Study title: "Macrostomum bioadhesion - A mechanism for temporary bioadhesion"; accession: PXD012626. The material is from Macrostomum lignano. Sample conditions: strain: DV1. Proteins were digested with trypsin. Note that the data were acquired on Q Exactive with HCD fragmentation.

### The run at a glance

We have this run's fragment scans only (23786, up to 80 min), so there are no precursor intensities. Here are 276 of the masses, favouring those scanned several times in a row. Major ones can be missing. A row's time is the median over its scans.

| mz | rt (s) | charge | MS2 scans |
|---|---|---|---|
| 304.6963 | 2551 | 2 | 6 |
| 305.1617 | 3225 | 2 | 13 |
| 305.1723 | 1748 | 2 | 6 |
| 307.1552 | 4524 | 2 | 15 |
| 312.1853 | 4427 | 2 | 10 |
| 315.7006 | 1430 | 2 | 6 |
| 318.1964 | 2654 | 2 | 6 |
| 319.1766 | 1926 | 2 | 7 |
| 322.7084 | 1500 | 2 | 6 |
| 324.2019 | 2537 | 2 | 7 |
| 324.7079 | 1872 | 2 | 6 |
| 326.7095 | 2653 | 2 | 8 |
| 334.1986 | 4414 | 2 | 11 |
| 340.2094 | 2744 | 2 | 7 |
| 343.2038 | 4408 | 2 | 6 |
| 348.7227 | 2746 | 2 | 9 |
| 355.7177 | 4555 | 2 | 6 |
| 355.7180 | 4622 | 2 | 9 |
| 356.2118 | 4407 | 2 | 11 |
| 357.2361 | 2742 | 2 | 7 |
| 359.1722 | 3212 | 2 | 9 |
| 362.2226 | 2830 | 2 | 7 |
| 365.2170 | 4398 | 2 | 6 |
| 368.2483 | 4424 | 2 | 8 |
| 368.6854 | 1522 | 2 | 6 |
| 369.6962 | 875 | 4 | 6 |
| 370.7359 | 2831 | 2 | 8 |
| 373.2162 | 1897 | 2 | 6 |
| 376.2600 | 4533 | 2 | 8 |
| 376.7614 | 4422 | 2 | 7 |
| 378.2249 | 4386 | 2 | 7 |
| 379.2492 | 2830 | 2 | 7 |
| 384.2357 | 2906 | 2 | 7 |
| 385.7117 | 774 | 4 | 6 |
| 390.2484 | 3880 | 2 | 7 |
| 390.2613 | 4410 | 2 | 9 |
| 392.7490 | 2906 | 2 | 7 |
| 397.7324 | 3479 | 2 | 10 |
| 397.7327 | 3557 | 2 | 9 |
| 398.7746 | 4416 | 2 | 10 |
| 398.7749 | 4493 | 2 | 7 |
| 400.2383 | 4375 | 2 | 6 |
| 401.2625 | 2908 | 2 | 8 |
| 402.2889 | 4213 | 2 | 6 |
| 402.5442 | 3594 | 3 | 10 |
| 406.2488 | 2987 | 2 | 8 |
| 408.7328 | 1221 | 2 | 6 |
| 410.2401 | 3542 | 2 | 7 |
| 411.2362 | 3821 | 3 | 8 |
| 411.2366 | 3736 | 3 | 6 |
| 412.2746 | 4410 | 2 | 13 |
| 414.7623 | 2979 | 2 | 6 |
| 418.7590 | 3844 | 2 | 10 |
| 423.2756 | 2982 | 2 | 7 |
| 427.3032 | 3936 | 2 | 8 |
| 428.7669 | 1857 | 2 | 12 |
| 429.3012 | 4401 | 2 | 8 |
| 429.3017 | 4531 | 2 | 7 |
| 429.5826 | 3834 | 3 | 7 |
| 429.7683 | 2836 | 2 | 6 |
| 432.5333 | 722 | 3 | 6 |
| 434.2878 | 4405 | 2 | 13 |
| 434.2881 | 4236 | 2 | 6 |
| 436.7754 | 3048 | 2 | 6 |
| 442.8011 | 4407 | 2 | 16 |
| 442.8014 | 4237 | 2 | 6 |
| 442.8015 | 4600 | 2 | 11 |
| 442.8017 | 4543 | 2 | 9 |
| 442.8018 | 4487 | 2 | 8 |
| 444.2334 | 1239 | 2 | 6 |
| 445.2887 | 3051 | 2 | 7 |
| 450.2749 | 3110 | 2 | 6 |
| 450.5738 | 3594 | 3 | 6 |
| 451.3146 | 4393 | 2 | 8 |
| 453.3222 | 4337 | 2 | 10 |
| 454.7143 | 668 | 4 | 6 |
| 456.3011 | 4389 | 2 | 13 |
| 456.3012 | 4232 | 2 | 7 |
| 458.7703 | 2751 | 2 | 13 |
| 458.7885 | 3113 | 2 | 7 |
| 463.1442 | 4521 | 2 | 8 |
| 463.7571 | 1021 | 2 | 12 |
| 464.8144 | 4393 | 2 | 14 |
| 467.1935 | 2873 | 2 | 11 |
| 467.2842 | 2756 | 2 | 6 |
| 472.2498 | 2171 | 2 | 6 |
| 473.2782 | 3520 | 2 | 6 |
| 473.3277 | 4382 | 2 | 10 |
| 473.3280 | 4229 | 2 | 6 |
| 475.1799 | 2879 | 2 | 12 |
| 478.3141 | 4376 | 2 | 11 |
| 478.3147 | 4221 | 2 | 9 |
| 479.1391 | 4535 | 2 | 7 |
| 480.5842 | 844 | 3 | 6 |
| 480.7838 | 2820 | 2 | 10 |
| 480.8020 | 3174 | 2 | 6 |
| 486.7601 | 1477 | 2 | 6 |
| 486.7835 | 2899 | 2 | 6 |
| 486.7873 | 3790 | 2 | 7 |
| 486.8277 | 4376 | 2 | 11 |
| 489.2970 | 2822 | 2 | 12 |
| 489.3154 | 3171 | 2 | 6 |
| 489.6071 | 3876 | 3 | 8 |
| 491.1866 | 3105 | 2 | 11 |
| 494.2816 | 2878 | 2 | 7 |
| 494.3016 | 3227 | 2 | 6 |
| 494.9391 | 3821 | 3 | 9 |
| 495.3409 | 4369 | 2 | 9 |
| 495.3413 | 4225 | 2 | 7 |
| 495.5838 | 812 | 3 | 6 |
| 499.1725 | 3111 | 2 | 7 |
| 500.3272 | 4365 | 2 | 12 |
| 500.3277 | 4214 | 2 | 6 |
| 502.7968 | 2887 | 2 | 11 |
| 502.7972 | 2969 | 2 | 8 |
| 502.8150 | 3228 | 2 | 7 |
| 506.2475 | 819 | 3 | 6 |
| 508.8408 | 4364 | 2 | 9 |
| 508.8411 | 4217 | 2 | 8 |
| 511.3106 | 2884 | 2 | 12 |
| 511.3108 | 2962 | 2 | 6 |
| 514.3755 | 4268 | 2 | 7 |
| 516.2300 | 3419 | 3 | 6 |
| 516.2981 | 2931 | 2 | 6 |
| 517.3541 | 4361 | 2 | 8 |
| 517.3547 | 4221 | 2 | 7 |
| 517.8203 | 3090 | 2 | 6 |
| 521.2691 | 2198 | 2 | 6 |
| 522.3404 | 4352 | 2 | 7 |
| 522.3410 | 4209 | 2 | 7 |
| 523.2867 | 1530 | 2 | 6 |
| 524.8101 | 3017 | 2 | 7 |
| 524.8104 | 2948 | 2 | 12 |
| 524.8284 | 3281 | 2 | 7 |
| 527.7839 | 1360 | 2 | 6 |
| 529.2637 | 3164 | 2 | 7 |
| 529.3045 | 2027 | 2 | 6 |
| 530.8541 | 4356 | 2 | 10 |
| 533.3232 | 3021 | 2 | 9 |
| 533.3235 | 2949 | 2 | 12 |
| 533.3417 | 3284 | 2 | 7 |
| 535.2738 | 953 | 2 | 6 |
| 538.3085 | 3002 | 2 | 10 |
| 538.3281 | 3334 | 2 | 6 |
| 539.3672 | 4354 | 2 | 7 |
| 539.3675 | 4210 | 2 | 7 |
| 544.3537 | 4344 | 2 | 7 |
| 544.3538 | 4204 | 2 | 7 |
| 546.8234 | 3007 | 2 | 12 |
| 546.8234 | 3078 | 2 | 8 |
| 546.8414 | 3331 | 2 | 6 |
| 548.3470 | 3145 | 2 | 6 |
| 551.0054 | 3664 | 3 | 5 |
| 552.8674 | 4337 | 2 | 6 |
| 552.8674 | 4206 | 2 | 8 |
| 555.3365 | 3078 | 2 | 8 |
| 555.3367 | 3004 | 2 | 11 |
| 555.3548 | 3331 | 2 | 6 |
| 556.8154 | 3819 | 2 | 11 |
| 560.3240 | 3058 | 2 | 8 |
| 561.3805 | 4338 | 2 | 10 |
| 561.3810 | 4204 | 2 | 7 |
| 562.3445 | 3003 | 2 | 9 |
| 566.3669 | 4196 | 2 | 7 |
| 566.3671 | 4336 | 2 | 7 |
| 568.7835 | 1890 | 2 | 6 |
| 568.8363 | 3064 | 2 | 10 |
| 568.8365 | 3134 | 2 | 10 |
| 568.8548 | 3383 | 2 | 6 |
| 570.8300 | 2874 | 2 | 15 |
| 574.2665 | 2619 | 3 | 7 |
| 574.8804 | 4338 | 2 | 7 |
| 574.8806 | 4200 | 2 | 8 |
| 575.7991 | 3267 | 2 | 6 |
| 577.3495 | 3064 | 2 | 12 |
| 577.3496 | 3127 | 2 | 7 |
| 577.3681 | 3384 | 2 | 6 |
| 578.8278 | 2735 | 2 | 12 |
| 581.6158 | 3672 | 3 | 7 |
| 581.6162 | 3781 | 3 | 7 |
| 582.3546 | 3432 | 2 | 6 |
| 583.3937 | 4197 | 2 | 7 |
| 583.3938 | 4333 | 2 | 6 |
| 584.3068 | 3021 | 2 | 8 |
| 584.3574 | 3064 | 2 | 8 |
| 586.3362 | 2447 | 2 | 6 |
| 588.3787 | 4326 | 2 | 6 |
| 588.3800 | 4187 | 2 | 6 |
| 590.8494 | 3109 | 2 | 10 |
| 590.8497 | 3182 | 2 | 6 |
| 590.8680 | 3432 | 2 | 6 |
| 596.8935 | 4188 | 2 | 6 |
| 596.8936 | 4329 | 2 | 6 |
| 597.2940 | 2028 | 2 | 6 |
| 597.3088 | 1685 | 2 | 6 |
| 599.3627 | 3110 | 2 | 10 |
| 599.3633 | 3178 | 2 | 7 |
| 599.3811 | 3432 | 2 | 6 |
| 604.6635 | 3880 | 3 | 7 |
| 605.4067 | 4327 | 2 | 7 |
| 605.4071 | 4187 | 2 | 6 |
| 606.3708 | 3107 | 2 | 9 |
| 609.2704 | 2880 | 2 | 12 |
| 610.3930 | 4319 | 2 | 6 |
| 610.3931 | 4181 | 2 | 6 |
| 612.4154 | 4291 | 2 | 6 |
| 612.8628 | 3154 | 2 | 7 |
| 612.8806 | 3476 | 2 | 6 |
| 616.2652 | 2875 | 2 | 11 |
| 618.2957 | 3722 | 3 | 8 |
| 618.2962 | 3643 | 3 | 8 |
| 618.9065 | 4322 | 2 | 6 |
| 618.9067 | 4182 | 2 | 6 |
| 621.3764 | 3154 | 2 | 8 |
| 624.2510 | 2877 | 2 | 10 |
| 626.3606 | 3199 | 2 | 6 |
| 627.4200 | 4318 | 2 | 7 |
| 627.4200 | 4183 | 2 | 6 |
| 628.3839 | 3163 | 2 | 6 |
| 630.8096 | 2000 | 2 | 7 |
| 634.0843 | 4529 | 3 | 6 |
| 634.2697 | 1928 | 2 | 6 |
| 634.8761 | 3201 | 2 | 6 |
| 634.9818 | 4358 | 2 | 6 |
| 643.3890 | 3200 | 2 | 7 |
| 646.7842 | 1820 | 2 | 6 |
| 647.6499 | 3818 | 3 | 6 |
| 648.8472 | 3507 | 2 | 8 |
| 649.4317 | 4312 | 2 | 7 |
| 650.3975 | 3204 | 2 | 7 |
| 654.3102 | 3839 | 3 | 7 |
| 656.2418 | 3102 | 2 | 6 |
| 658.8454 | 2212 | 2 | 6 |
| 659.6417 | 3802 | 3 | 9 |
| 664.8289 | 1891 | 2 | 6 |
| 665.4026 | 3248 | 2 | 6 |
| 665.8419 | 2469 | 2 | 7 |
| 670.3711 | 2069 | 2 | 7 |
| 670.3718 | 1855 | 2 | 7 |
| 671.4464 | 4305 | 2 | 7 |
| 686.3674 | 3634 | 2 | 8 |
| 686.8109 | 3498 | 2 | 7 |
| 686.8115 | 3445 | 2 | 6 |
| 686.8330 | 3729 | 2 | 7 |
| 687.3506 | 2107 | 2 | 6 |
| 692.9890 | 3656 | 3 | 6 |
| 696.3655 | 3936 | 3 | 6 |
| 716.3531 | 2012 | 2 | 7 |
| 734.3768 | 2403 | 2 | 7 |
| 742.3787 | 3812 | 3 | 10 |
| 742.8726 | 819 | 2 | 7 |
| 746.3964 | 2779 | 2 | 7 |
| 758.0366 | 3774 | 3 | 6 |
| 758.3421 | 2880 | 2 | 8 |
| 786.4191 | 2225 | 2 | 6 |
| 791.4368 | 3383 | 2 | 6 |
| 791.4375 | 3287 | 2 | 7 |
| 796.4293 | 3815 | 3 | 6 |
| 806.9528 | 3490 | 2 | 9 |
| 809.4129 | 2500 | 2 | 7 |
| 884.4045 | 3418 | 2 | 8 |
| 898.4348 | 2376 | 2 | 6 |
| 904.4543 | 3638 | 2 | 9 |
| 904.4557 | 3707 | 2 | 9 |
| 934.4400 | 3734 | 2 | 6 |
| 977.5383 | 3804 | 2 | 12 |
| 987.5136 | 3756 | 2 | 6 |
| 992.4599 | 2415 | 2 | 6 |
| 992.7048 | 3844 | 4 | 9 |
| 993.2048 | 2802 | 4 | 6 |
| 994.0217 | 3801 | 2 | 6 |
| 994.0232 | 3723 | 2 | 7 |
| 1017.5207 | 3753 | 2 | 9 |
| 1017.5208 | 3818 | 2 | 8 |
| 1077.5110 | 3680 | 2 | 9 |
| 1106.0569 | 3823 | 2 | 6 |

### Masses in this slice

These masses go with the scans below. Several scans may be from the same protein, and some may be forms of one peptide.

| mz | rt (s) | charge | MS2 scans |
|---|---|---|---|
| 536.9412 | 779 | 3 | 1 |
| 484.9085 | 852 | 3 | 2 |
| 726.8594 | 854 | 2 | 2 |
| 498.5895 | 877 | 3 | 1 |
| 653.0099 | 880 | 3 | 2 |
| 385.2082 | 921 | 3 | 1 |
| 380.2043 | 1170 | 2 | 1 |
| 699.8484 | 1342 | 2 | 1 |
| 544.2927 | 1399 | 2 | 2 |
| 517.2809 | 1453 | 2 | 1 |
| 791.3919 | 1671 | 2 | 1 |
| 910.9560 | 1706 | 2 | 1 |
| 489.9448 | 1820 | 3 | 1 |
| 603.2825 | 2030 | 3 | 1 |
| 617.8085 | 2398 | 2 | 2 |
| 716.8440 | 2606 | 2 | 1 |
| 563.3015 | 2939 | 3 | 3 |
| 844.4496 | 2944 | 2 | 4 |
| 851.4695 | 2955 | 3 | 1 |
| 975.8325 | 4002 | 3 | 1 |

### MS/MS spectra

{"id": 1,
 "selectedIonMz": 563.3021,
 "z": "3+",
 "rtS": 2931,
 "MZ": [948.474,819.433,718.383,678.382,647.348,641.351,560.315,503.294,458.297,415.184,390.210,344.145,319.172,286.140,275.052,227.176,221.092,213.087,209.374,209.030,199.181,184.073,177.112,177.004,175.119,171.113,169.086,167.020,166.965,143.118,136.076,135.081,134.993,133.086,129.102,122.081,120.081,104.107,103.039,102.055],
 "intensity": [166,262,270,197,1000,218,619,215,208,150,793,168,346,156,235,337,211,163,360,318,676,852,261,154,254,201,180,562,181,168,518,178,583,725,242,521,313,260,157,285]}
Top hit: LLEDVAVETASGLASGR
Est. probability: 0.99
Next best: none
Protein: Trifunctional enzyme subunit alpha, mitochondrial (A0A1I8JDX9)
What each peak is:
* 102.055 = imm E
* 175.119 = y1
* 199.181 = a2
* 227.176 = b2
* 286.140 = DVA internal
* 319.172 = y3
* 344.145 = EDV internal
* 390.210 = y4
* 415.184 = EDVA internal
* 503.294 = y5
* 560.315 = y6
* 641.351 = b6
* 647.348 = y7
* 718.383 = y8
* 819.433 = y9
* 948.474 = y10

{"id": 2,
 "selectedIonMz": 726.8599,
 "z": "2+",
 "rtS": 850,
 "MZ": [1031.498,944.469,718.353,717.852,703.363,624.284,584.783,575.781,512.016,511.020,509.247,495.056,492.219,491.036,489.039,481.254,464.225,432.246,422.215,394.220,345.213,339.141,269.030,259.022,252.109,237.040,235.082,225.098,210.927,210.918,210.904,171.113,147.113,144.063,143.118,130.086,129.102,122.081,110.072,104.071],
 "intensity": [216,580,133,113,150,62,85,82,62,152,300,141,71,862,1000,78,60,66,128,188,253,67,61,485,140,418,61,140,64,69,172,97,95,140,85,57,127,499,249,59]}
Top hit: AVNHSPGSPSSSPTK
Est. probability: 0.99
Next best: none
Protein: Uncharacterized protein (BOX15_Mlig029912g2, A0A267DRE4)
What each peak is:
* 110.072 = imm H
* 129.102 = y1-H2O
* 130.086 = y1-NH3
* 143.118 = a2
* 147.113 = y1
* 171.113 = b2
* 339.141 = NHS internal
* 345.213 = y3
* 394.220 = a4
* 422.215 = b4
* 432.246 = y4
* 464.225 = y10-NH3++
* 481.254 = a5
* 492.219 = b5-NH3
* 509.247 = b5
* 575.781 = y12-H2O++
* 584.783 = y12++
* 703.363 = y7
* 717.852 = parent-H2O++
* 718.353 = parent-H2O++ iso1
* 944.469 = y10
* 1031.498 = y11

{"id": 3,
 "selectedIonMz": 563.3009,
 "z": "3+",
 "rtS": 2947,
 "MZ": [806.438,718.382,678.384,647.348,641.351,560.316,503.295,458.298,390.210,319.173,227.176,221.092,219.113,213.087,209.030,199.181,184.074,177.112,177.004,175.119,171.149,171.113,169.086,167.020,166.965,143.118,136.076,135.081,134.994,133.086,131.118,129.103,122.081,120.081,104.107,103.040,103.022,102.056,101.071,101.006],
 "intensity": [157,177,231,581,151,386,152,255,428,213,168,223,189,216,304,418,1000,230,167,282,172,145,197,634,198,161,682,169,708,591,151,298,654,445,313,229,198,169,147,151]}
Same precursor as scan 1 and at about the same time. The peaks in common include that scan's b6, y1, y3, y4, y5, y6, y7 and y8.
Top hit: LLEDVAVETASGLASGR
Est. probability: 0.99
Next best: none
Protein: Trifunctional enzyme subunit alpha, mitochondrial (A0A1I8JDX9)
What each peak is:
* 102.056 = imm E
* 175.119 = y1
* 199.181 = a2
* 227.176 = b2
* 319.173 = y3
* 390.210 = y4
* 503.295 = y5
* 560.316 = y6
* 641.351 = b6
* 647.348 = y7
* 718.382 = y8

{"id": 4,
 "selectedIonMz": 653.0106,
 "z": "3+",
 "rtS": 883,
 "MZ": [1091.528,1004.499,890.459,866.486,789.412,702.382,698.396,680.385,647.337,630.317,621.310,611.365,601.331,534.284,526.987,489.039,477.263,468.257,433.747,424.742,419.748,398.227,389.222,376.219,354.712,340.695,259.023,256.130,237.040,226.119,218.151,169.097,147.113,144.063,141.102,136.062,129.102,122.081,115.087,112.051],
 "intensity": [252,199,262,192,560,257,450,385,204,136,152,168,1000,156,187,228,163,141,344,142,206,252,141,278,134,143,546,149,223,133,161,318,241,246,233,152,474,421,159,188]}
Top hit: SRKPAASPASNTSTPQSAAK
Est. probability: 0.99
Next best: none
Protein: Uncharacterized protein (BOX15_Mlig029912g2, A0A267DRE4)
What each peak is:
* 129.102 = y1-H2O
* 141.102 = PA-CO internal
* 147.113 = y1
* 169.097 = PA internal
* 218.151 = y2
* 226.119 = PQ internal
* 256.130 = ASP internal
* 340.695 = b7-H2O++
* 376.219 = y4
* 389.222 = b8-H2O++
* 398.227 = b8++
* 424.742 = b9-H2O++
* 433.747 = b9++
* 468.257 = b10-H2O++
* 477.263 = b10++
* 534.284 = b11++
* 601.331 = y6
* 611.365 = b6
* 621.310 = y13-H2O++
* 630.317 = y13++
* 647.337 = parent-NH3+++
* 680.385 = b7-H2O
* 698.396 = b7
* 702.382 = y7
* 789.412 = y8
* 866.486 = b9
* 890.459 = y9
* 1004.499 = y10
* 1091.528 = y11

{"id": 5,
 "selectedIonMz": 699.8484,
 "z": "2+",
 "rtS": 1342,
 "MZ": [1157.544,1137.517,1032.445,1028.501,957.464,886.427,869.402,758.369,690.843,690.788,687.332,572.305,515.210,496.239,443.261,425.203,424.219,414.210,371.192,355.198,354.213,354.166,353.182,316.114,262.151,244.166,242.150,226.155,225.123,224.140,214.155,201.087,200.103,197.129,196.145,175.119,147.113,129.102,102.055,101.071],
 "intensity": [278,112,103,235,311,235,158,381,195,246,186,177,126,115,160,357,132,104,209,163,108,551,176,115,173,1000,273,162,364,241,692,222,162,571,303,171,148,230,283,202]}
Top hit: QLEAAQADEAQPK
Est. probability: 0.99
Next best: none
Protein: Uncharacterized protein (BOX15_Mlig002151g3, A0A267GAU4)
What each peak is:
* 101.071 = a1
* 102.055 = imm E
* 129.102 = y1-H2O
* 147.113 = y1
* 200.103 = AQ internal
* 201.087 = EA internal
* 214.155 = a2
* 224.140 = b2-H2O
* 225.123 = b2-NH3
* 226.155 = y2-H2O
* 242.150 = b2
* 244.166 = y2
* 316.114 = ADE internal
* 353.182 = b3-H2O
* 354.166 = b3-NH3
* 354.213 = y3-H2O
* 355.198 = y3-NH3
* 371.192 = b3
* 424.219 = b4-H2O
* 425.203 = b4-NH3
* 443.261 = y4
* 496.239 = b5-NH3
* 572.305 = y5
* 687.332 = y6
* 690.843 = parent-H2O++
* 758.369 = y7
* 869.402 = y8-NH3
* 886.427 = y8
* 957.464 = y9
* 1028.501 = y10
* 1137.517 = b11-H2O
* 1157.544 = y11

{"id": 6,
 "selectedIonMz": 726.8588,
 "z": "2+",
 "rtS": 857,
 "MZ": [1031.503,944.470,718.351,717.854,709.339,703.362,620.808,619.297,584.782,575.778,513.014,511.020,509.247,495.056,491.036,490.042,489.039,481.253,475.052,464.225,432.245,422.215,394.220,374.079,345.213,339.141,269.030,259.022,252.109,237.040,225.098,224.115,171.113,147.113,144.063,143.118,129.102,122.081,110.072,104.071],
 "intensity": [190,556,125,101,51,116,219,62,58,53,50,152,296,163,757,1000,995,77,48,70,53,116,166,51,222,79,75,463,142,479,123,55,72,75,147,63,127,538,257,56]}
Same precursor as scan 2 and at about the same time. The peaks in common include scan 2's b5, y1, y3, y4, y7, y10, y11 and y12++.
Top hit: AVNHSPGSPSSSPTK
Est. probability: 0.99
Next best: none
Protein: Uncharacterized protein (BOX15_Mlig029912g2, A0A267DRE4)
What each peak is:
* 110.072 = imm H
* 129.102 = y1-H2O
* 143.118 = a2
* 147.113 = y1
* 171.113 = b2
* 339.141 = NHS internal
* 345.213 = y3
* 394.220 = a4
* 422.215 = b4
* 432.245 = y4
* 464.225 = y10-NH3++
* 481.253 = a5
* 509.247 = b5
* 575.778 = y12-H2O++
* 584.782 = y12++
* 703.362 = y7
* 717.854 = parent-H2O++
* 718.351 = parent-NH3++
* 944.470 = y10
* 1031.503 = y11

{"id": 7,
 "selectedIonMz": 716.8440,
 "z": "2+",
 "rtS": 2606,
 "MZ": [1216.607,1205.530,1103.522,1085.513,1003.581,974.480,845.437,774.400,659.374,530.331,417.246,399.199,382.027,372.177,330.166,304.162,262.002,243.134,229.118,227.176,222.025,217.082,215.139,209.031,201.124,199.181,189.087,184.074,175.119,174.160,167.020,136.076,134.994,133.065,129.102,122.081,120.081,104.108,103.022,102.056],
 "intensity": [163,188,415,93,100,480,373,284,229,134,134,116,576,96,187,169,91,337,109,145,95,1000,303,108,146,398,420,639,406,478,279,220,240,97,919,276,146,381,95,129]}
Top hit: SELEEADELIER
Est. probability: 0.99
Next best: none
Protein: Uncharacterized protein (BOX15_Mlig002151g3, A0A267GAU4)
What each peak is:
* 102.056 = imm E
* 175.119 = y1
* 189.087 = a2
* 199.181 = LI-CO internal
* 215.139 = EL-CO internal
* 217.082 = b2
* 227.176 = LI internal
* 243.134 = EL internal
* 304.162 = y2
* 330.166 = b3
* 372.177 = ELE internal
* 417.246 = y3
* 530.331 = y4
* 659.374 = y5
* 774.400 = y6
* 845.437 = y7
* 974.480 = y8
* 1085.513 = y9-H2O
* 1103.522 = y9
* 1216.607 = y10

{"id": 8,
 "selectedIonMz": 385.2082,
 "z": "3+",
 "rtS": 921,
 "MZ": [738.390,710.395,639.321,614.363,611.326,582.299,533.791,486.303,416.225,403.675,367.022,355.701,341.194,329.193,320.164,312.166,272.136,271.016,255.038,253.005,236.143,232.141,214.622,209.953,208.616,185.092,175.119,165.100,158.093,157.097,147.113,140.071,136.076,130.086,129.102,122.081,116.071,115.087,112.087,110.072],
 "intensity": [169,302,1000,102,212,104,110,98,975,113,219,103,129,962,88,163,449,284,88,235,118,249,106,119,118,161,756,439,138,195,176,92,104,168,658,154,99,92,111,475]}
Top hit: SPRPSGGVSPGR
Est. probability: 0.99
Next best: none
Protein: Uncharacterized protein (BOX15_Mlig002151g3, A0A267GAU4)
What each peak is:
* 112.087 = imm R-NH3
* 157.097 = a2
* 158.093 = y1-NH3
* 165.100 = y3++
* 175.119 = y1
* 185.092 = b2
* 208.616 = y4++
* 232.141 = y2
* 312.166 = y3-NH3
* 320.164 = b7++
* 329.193 = y3
* 341.194 = b3
* 416.225 = y4
* 533.791 = y11++
* 582.299 = b6
* 611.326 = y7-H2O
* 639.321 = b7
* 710.395 = a8
* 738.390 = b8

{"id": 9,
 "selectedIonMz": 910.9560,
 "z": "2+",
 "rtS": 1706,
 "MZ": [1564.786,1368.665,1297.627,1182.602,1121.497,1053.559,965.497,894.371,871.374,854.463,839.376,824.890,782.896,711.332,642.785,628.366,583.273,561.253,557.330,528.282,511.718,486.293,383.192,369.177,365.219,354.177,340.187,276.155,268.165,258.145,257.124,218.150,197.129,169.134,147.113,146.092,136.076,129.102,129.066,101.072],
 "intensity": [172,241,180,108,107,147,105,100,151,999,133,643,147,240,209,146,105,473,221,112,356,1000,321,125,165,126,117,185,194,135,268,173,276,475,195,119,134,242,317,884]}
Top hit: GAQPVADEAQPEAAPIEK
Est. probability: 0.99
Next best: none
Protein: Uncharacterized protein (BOX15_Mlig002151g3, A0A267GAU4)
What each peak is:
* 101.072 = a2
* 129.066 = b2
* 129.102 = y1-H2O
* 147.113 = y1
* 169.134 = PV-CO internal
* 197.129 = PV internal
* 257.124 = b3
* 258.145 = y2-H2O
* 268.165 = PVA internal
* 276.155 = y2
* 340.187 = PIE internal
* 354.177 = b4
* 369.177 = PEAA internal
* 383.192 = PVAD internal
* 486.293 = y4
* 557.330 = y5
* 583.273 = PVADEA internal
* 628.366 = y6
* 782.896 = y15++
* 854.463 = y8
* 965.497 = y9-NH3
* 1053.559 = y10
* 1182.602 = y11
* 1297.627 = y12
* 1368.665 = y13
* 1564.786 = y15

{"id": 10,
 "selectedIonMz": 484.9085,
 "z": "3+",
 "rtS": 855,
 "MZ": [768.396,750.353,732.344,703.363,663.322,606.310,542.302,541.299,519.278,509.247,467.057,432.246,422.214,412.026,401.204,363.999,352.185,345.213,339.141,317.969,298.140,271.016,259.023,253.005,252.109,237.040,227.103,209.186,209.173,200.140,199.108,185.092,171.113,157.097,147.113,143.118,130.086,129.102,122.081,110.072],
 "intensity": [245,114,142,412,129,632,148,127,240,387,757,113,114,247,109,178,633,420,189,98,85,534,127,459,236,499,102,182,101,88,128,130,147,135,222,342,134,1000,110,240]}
The same neutral mass as scan 6, at another charge and at about the same time. The peaks in common include scan 6's b2, b4, b5, y1, y3, y4 and y7.
Top hit: AVNHSPGSPSSSPTK
Est. probability: 0.99
Next best: none
Protein: Uncharacterized protein (BOX15_Mlig029912g2, A0A267DRE4)
What each peak is:
* 110.072 = imm H
* 129.102 = y1-H2O
* 130.086 = y1-NH3
* 143.118 = a2
* 147.113 = y1
* 157.097 = SP-CO internal
* 171.113 = b2
* 185.092 = SP internal
* 199.108 = PT internal
* 252.109 = NH internal
* 339.141 = NHS internal
* 345.213 = y3
* 352.185 = y7++
* 422.214 = b4
* 432.246 = y4
* 509.247 = b5
* 519.278 = y5
* 663.322 = b7
* 703.363 = y7
* 732.344 = b8-H2O
* 750.353 = b8

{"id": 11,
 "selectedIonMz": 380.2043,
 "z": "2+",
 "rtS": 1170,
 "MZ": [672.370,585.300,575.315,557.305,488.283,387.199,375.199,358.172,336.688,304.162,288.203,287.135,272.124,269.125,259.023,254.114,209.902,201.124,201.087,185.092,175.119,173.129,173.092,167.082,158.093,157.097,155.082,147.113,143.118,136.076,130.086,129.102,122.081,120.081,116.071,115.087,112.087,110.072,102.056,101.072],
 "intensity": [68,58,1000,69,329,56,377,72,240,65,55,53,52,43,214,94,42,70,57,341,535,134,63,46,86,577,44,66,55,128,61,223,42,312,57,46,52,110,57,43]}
Top hit: SPSLAER
Est. probability: 0.98
Next best: none
Protein: Trifunctional enzyme subunit alpha, mitochondrial (A0A1I8JDX9)
What each peak is:
* 102.056 = imm E
* 112.087 = imm R-NH3
* 157.097 = a2
* 158.093 = y1-NH3
* 167.082 = b2-H2O
* 173.092 = AE-CO internal
* 173.129 = SL-CO internal
* 175.119 = y1
* 185.092 = b2
* 201.087 = AE internal
* 201.124 = SL internal
* 254.114 = b3-H2O
* 272.124 = b3
* 287.135 = y2-NH3
* 304.162 = y2
* 336.688 = y6++
* 358.172 = y3-NH3
* 375.199 = y3
* 488.283 = y4
* 557.305 = y5-H2O
* 575.315 = y5
* 672.370 = y6

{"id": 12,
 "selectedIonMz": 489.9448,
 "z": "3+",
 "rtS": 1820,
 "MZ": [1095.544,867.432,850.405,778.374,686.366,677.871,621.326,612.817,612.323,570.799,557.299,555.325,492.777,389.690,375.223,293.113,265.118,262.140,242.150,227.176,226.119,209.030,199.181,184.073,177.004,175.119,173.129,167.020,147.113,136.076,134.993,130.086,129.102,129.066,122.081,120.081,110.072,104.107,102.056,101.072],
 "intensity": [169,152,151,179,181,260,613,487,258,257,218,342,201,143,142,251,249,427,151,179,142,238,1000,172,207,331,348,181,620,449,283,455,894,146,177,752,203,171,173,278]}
Top hit: LLQEGVRPAELDK
Est. probability: 0.99
Next best: none
Protein: Trifunctional enzyme subunit alpha, mitochondrial (A0A1I8JDX9)
What each peak is:
* 101.072 = imm Q
* 102.056 = imm E
* 129.102 = y1-H2O
* 130.086 = y1-NH3
* 147.113 = y1
* 199.181 = a2
* 227.176 = b2
* 262.140 = y2
* 375.223 = y3
* 492.777 = y9++
* 557.299 = y10++
* 612.323 = y11-H2O++
* 612.817 = y11-NH3++
* 621.326 = y11++
* 677.871 = y12++

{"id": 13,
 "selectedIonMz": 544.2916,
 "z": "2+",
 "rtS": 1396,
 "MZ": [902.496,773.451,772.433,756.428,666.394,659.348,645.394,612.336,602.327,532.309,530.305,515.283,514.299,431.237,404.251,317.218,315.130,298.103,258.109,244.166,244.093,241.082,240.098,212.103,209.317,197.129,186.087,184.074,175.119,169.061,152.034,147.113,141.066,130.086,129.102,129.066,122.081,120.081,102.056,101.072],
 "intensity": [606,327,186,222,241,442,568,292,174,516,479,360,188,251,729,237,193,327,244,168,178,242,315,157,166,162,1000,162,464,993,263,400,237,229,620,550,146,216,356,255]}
Top hit: GQEQIQSGLK
Est. probability: 0.99
Next best: none
Protein: Trifunctional enzyme subunit alpha, mitochondrial (A0A1I8JDX9)
What each peak is:
* 101.072 = imm Q
* 102.056 = imm E
* 129.102 = y1-H2O
* 130.086 = y1-NH3
* 147.113 = y1
* 169.061 = b2-NH3
* 186.087 = b2
* 240.098 = QE-H2O internal
* 258.109 = QE internal
* 298.103 = b3-NH3
* 315.130 = b3
* 317.218 = y3
* 404.251 = y4
* 514.299 = y5-H2O
* 515.283 = y5-NH3
* 532.309 = y5
* 645.394 = y6
* 756.428 = y7-NH3
* 773.451 = y7
* 902.496 = y8

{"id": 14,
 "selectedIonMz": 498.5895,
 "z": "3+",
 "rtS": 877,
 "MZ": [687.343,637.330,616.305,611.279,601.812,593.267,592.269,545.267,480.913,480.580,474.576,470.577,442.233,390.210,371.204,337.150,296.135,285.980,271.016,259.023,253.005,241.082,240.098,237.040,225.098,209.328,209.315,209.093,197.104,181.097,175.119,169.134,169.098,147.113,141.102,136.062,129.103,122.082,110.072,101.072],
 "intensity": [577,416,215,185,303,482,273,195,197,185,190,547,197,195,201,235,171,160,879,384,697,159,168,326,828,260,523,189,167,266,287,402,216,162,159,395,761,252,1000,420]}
Top hit: QPQEQPVAASHSSK
Est. probability: 0.80
Next best: something else (confidence 0.20)
Protein: Uncharacterized protein (BOX15_Mlig002151g3, A0A267GAU4), if the peptide is right
What each peak is:
* 101.072 = a1
* 110.072 = imm H
* 129.103 = y1-H2O
* 147.113 = y1
* 209.093 = b2-NH3
* 296.135 = ASH internal
* 337.150 = b3-NH3
* 442.233 = y9++
* 545.267 = y5
* 593.267 = b5-H2O
* 611.279 = b5
* 616.305 = y6
* 687.343 = y7

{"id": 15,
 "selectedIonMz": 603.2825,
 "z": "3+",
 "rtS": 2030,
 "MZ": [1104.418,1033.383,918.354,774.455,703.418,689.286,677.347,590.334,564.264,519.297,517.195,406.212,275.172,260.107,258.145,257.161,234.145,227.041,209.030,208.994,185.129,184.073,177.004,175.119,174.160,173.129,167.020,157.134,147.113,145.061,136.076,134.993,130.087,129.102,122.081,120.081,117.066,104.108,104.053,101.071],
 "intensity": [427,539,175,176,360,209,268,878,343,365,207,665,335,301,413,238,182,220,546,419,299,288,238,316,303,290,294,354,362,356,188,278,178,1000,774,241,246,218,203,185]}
Top hit: SGGDRSENDDALAIMQK via the M+1 peak
Est. probability: 0.99
Next best: none
Protein: Trifunctional enzyme subunit alpha, mitochondrial (A0A1I8JDX9)
What each peak is:
* 101.071 = imm Q
* 104.053 = imm M
* 117.066 = a2
* 129.102 = y1-H2O
* 130.087 = y1-NH3
* 145.061 = b2
* 147.113 = y1
* 157.134 = AL-CO internal
* 184.073 = b3-H2O
* 185.129 = AL internal
* 257.161 = y2-H2O
* 258.145 = y2-NH3
* 260.107 = MQ internal
* 275.172 = y2
* 406.212 = y3
* 517.195 = b10++
* 519.297 = y4
* 590.334 = y5
* 689.286 = b7
* 703.418 = y6
* 774.455 = y7
* 918.354 = b9
* 1033.383 = b10
* 1104.418 = b11

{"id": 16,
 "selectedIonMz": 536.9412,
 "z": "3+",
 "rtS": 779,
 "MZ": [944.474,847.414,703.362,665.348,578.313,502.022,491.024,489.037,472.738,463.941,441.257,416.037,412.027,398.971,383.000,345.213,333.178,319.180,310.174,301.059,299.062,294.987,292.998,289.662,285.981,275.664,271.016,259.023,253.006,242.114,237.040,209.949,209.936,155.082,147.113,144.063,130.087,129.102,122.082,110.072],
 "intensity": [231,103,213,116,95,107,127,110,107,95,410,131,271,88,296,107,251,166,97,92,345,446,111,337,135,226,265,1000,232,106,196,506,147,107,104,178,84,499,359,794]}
Compared with scan 2, this peptide measures about 156.10 Da heavier. Shared peaks include scan 2's y1, y3, y7 and y10. Moved by the same mass: that scan's b4 to 578.313 (b5 here), b5 to 665.348 (b6 here).
Top hit: RAVNHSPGSPSSSPTK
Est. probability: 0.90
Next best: none
Protein: Uncharacterized protein (BOX15_Mlig029912g2, A0A267DRE4)
What each peak is:
* 110.072 = imm H
* 129.102 = y1-H2O
* 130.087 = y1-NH3
* 147.113 = y1
* 242.114 = SPG internal
* 289.662 = b5++
* 333.178 = b6++
* 345.213 = y3
* 441.257 = b4
* 472.738 = y10++
* 578.313 = b5
* 665.348 = b6
* 703.362 = y7
* 847.414 = y9
* 944.474 = y10

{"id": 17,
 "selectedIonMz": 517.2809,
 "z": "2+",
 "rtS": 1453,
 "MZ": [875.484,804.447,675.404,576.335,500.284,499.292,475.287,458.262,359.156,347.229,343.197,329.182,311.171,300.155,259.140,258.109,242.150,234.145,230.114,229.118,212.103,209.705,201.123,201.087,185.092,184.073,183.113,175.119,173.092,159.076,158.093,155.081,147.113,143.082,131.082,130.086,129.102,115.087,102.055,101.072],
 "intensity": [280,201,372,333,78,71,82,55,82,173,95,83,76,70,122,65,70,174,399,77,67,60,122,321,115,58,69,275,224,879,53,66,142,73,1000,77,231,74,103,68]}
Top hit: SAAEVTQLSK
Est. probability: 0.99
Next best: none
Protein: Trifunctional enzyme subunit alpha, mitochondrial (A0A1I8JDX9)
What each peak is:
* 101.072 = imm Q
* 102.055 = imm E
* 115.087 = AA-CO internal
* 129.102 = y1-H2O
* 130.086 = y1-NH3
* 131.082 = a2
* 143.082 = AA internal
* 147.113 = y1
* 159.076 = b2
* 173.092 = AE-CO internal
* 183.113 = VT-H2O internal
* 201.087 = AE internal
* 201.123 = VT internal
* 212.103 = b3-H2O
* 229.118 = EV internal
* 230.114 = b3
* 234.145 = y2
* 242.150 = QL internal
* 300.155 = AEV internal
* 311.171 = VTQ-H2O internal
* 329.182 = VTQ internal
* 343.197 = TQL internal
* 347.229 = y3
* 359.156 = b4
* 458.262 = y4-NH3
* 475.287 = y4
* 576.335 = y5
* 675.404 = y6
* 804.447 = y7
* 875.484 = y8

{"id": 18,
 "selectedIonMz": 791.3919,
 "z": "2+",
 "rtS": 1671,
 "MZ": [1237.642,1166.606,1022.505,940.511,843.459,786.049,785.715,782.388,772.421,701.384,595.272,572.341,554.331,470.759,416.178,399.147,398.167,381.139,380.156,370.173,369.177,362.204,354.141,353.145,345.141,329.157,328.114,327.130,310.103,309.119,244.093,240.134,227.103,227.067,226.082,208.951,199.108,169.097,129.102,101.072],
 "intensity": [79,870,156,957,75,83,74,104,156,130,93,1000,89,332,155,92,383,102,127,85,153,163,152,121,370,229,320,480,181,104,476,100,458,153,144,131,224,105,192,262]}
Top hit: QDTAPEPAAEPLGGTK
Est. probability: 0.99
Next best: none
Protein: Uncharacterized protein (BOX15_Mlig002151g3, A0A267GAU4)
What each peak is:
* 101.072 = a1
* 129.102 = y1-H2O
* 169.097 = AP internal
* 199.108 = PE-CO internal
* 226.082 = b2-H2O
* 227.067 = b2-NH3
* 227.103 = PE internal
* 240.134 = PAA internal
* 244.093 = b2
* 327.130 = b3-H2O
* 328.114 = b3-NH3
* 345.141 = b3
* 362.204 = y4
* 369.177 = EPAA internal
* 398.167 = b4-H2O
* 416.178 = b4
* 470.759 = y10++
* 554.331 = y6-H2O
* 572.341 = y6
* 595.272 = PEPAAE internal
* 701.384 = y7
* 772.421 = y8
* 782.388 = parent-H2O++
* 843.459 = y9
* 940.511 = y10
* 1166.606 = y12
* 1237.642 = y13

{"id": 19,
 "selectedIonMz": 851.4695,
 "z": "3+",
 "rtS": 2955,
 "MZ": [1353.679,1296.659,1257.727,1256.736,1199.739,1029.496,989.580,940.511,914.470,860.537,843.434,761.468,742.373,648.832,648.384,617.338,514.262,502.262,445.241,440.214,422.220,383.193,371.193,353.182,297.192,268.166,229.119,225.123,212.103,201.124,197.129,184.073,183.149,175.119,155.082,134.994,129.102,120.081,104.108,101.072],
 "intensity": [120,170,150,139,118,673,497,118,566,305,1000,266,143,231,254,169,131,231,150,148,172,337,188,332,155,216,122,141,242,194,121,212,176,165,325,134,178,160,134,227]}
Top hit: IGLVHQLVEPLGPGLDAPENNTLR
Est. probability: 0.90
Next best: none
Protein: Trifunctional enzyme subunit alpha, mitochondrial (A0A1I8JDX9)
What each peak is:
* 101.072 = imm Q
* 155.082 = GP internal
* 175.119 = y1
* 201.124 = VE-CO internal
* 212.103 = GPG internal
* 229.119 = VE internal
* 268.166 = PLG internal
* 383.193 = PGLD internal
* 422.220 = y7++
* 617.338 = y5
* 648.384 = b6
* 648.832 = y12++
* 761.468 = b7
* 843.434 = y7
* 860.537 = b8
* 914.470 = y8
* 989.580 = b9
* 1029.496 = y9
* 1256.736 = b12
* 1296.659 = y12
* 1353.679 = y13

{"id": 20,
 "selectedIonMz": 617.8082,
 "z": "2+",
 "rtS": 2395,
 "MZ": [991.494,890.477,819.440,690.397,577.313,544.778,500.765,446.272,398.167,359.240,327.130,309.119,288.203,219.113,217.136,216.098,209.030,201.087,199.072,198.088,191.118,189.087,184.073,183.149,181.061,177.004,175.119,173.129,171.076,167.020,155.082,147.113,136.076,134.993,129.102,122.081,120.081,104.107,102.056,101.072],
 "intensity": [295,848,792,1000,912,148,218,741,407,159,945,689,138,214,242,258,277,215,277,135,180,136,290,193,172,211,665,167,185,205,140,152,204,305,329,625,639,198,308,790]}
Top hit: ESQAELMSALR
Est. probability: 0.99
Next best: none
Protein: Trifunctional enzyme subunit alpha, mitochondrial (A0A1I8JDX9)
What each peak is:
* 101.072 = imm Q
* 102.056 = a1
* 175.119 = y1
* 189.087 = a2
* 198.088 = SQ-H2O internal
* 199.072 = b2-H2O
* 201.087 = AE internal
* 216.098 = SQ internal
* 288.203 = y2
* 327.130 = b3-H2O
* 359.240 = y3
* 398.167 = b4-H2O
* 446.272 = y4
* 500.765 = y9-H2O++
* 544.778 = y10-NH3++
* 577.313 = y5
* 690.397 = y6
* 819.440 = y7
* 890.477 = y8

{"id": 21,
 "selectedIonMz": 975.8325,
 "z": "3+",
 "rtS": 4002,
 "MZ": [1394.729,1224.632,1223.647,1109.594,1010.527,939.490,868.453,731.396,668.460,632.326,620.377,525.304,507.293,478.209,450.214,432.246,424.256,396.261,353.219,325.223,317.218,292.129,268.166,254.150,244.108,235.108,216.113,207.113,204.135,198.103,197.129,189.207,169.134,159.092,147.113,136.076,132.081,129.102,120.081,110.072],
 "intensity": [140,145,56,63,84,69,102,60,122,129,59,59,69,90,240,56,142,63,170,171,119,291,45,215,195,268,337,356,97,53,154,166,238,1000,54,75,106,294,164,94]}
Top hit: SFGWPVGVATLADEVGIDVAAHVAEDLGK via the M+2 peak
Est. probability: 0.99
Next best: none
Protein: Trifunctional enzyme subunit alpha, mitochondrial (A0A1I8JDX9)
What each peak is:
* 110.072 = imm H
* 120.081 = imm F
* 129.102 = y1-H2O
* 147.113 = y1
* 159.092 = imm W
* 169.134 = PV-CO internal
* 197.129 = PV internal
* 204.135 = y2
* 207.113 = a2
* 216.113 = GW-CO internal
* 235.108 = b2
* 244.108 = GW internal
* 254.150 = PVG internal
* 292.129 = b3
* 317.218 = y3
* 353.219 = PVGV internal
* 424.256 = PVGVA internal
* 432.246 = y4
* 450.214 = a4
* 478.209 = b4
* 525.304 = PVGVAT internal
* 632.326 = y6
* 731.396 = y7
* 868.453 = y8
* 939.490 = y9
* 1010.527 = y10
* 1109.594 = y11
* 1223.647 = y25++
* 1224.632 = y12
* 1394.729 = y14

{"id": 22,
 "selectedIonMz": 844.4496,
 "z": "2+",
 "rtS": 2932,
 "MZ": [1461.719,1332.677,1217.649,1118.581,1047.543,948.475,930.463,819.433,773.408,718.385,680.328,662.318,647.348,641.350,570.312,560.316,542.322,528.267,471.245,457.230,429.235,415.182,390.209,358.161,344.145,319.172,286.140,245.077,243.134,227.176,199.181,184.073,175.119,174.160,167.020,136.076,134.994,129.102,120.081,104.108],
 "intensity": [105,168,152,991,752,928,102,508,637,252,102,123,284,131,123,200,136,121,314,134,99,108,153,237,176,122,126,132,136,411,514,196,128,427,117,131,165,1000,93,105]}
Same neutral mass as scan 1, at another charge and at about the same time. Shared peaks include scan 1's y1, y3, y4, y6, y7, y8, y9 and y10.
Top hit: LLEDVAVETASGLASGR
Est. probability: 0.99
Next best: none
Protein: Trifunctional enzyme subunit alpha, mitochondrial (A0A1I8JDX9)
What each peak is:
* 175.119 = y1
* 199.181 = a2
* 227.176 = b2
* 243.134 = LE internal
* 245.077 = ED internal
* 286.140 = DVA internal
* 319.172 = y3
* 344.145 = EDV internal
* 358.161 = LED internal
* 390.209 = y4
* 415.182 = EDVA internal
* 457.230 = LEDV internal
* 471.245 = b4
* 542.322 = a5
* 560.316 = y6
* 570.312 = b5
* 641.350 = b6
* 647.348 = y7
* 718.385 = y8
* 819.433 = y9
* 930.463 = y10-H2O
* 948.475 = y10
* 1047.543 = y11
* 1118.581 = y12
* 1217.649 = y13
* 1332.677 = y14
* 1461.719 = y15

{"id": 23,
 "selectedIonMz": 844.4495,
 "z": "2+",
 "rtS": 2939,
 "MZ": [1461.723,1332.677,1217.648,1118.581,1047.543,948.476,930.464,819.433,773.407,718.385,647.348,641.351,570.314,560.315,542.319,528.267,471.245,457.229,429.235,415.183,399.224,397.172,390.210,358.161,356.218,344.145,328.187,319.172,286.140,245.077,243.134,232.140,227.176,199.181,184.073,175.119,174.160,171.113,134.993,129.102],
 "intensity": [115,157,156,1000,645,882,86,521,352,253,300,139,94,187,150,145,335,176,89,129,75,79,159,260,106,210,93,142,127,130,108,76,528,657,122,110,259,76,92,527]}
The same neutral mass as scan 1, at another charge and at about the same time. Shared peaks include scan 1's y1, y3, y4, y6, y7, y8, y9 and y10.
Top hit: LLEDVAVETASGLASGR
Est. probability: 0.99
Next best: none
Protein: Trifunctional enzyme subunit alpha, mitochondrial (A0A1I8JDX9)
What each peak is:
* 171.113 = VA internal
* 175.119 = y1
* 199.181 = a2
* 227.176 = b2
* 232.140 = y2
* 243.134 = LE internal
* 245.077 = ED internal
* 286.140 = DVA internal
* 319.172 = y3
* 344.145 = EDV internal
* 356.218 = b3
* 358.161 = LED internal
* 390.210 = y4
* 399.224 = VAVE internal
* 415.183 = EDVA internal
* 457.229 = LEDV internal
* 471.245 = b4
* 542.319 = a5
* 560.315 = y6
* 570.314 = b5
* 641.351 = b6
* 647.348 = y7
* 718.385 = y8
* 819.433 = y9
* 930.464 = y10-H2O
* 948.476 = y10
* 1047.543 = y11
* 1118.581 = y12
* 1217.648 = y13
* 1332.677 = y14
* 1461.723 = y15

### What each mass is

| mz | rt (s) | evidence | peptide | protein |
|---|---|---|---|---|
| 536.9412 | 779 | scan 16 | RAVNHSPGSPSSSPTK | Uncharacterized protein (A0A267DRE4) |
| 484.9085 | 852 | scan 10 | AVNHSPGSPSSSPTK | Uncharacterized protein (A0A267DRE4) |
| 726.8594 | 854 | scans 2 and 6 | AVNHSPGSPSSSPTK | Uncharacterized protein (A0A267DRE4) |
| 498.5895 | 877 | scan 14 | QPQEQPVAASHSSK (uncertain) | Uncharacterized protein (A0A267GAU4), if the peptide is right |
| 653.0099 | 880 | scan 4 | SRKPAASPASNTSTPQSAAK | Uncharacterized protein (A0A267DRE4) |
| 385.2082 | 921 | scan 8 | SPRPSGGVSPGR | Uncharacterized protein (A0A267GAU4) |
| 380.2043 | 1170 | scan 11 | SPSLAER | Trifunctional enzyme subunit alpha, mitochondrial (A0A1I8JDX9) |
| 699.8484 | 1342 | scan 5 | QLEAAQADEAQPK | Uncharacterized protein (A0A267GAU4) |
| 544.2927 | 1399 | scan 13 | GQEQIQSGLK | Trifunctional enzyme subunit alpha, mitochondrial (A0A1I8JDX9) |
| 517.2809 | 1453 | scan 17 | SAAEVTQLSK | Trifunctional enzyme subunit alpha, mitochondrial (A0A1I8JDX9) |
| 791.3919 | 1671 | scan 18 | QDTAPEPAAEPLGGTK | Uncharacterized protein (A0A267GAU4) |
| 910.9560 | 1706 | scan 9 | GAQPVADEAQPEAAPIEK | Uncharacterized protein (A0A267GAU4) |
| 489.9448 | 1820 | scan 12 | LLQEGVRPAELDK | Trifunctional enzyme subunit alpha, mitochondrial (A0A1I8JDX9) |
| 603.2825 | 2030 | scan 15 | SGGDRSENDDALAIMQK via the M+1 peak | Trifunctional enzyme subunit alpha, mitochondrial (A0A1I8JDX9) |
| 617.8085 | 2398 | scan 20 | ESQAELMSALR | Trifunctional enzyme subunit alpha, mitochondrial (A0A1I8JDX9) |
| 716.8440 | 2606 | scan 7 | SELEEADELIER | Uncharacterized protein (A0A267GAU4) |
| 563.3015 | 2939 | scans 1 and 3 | LLEDVAVETASGLASGR | Trifunctional enzyme subunit alpha, mitochondrial (A0A1I8JDX9) |
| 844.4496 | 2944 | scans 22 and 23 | LLEDVAVETASGLASGR | Trifunctional enzyme subunit alpha, mitochondrial (A0A1I8JDX9) |
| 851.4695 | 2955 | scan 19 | IGLVHQLVEPLGPGLDAPENNTLR | Trifunctional enzyme subunit alpha, mitochondrial (A0A1I8JDX9) |
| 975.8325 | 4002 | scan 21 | SFGWPVGVATLADEVGIDVAAHVAEDLGK via the M+2 peak | Trifunctional enzyme subunit alpha, mitochondrial (A0A1I8JDX9) |

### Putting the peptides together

- Scans 1, 3, 11, 12, 13, 15, 17, 19, 20, 21, 22 and 23: 9 peptides of Trifunctional enzyme subunit alpha, mitochondrial (A0A1I8JDX9). These scans cover residues 71-81, 116-125, 219-259, 266-272, 408-417, 570-582, 586-614 and 654-670 of its 774 residues.
- Scans 2, 4, 6, 10 and 16: 3 peptides of Uncharacterized protein (BOX15_Mlig029912g2, A0A267DRE4). These scans cover residues 121-140 and 163-178 of its 634 residues.
- Scans 5, 7, 8, 9 and 18: 5 peptides of Uncharacterized protein (BOX15_Mlig002151g3, A0A267GAU4). These scans cover residues 31-59, 899-916, 1313-1324 and 1451-1462 of its 1626 residues. Scan 14 may belong here too.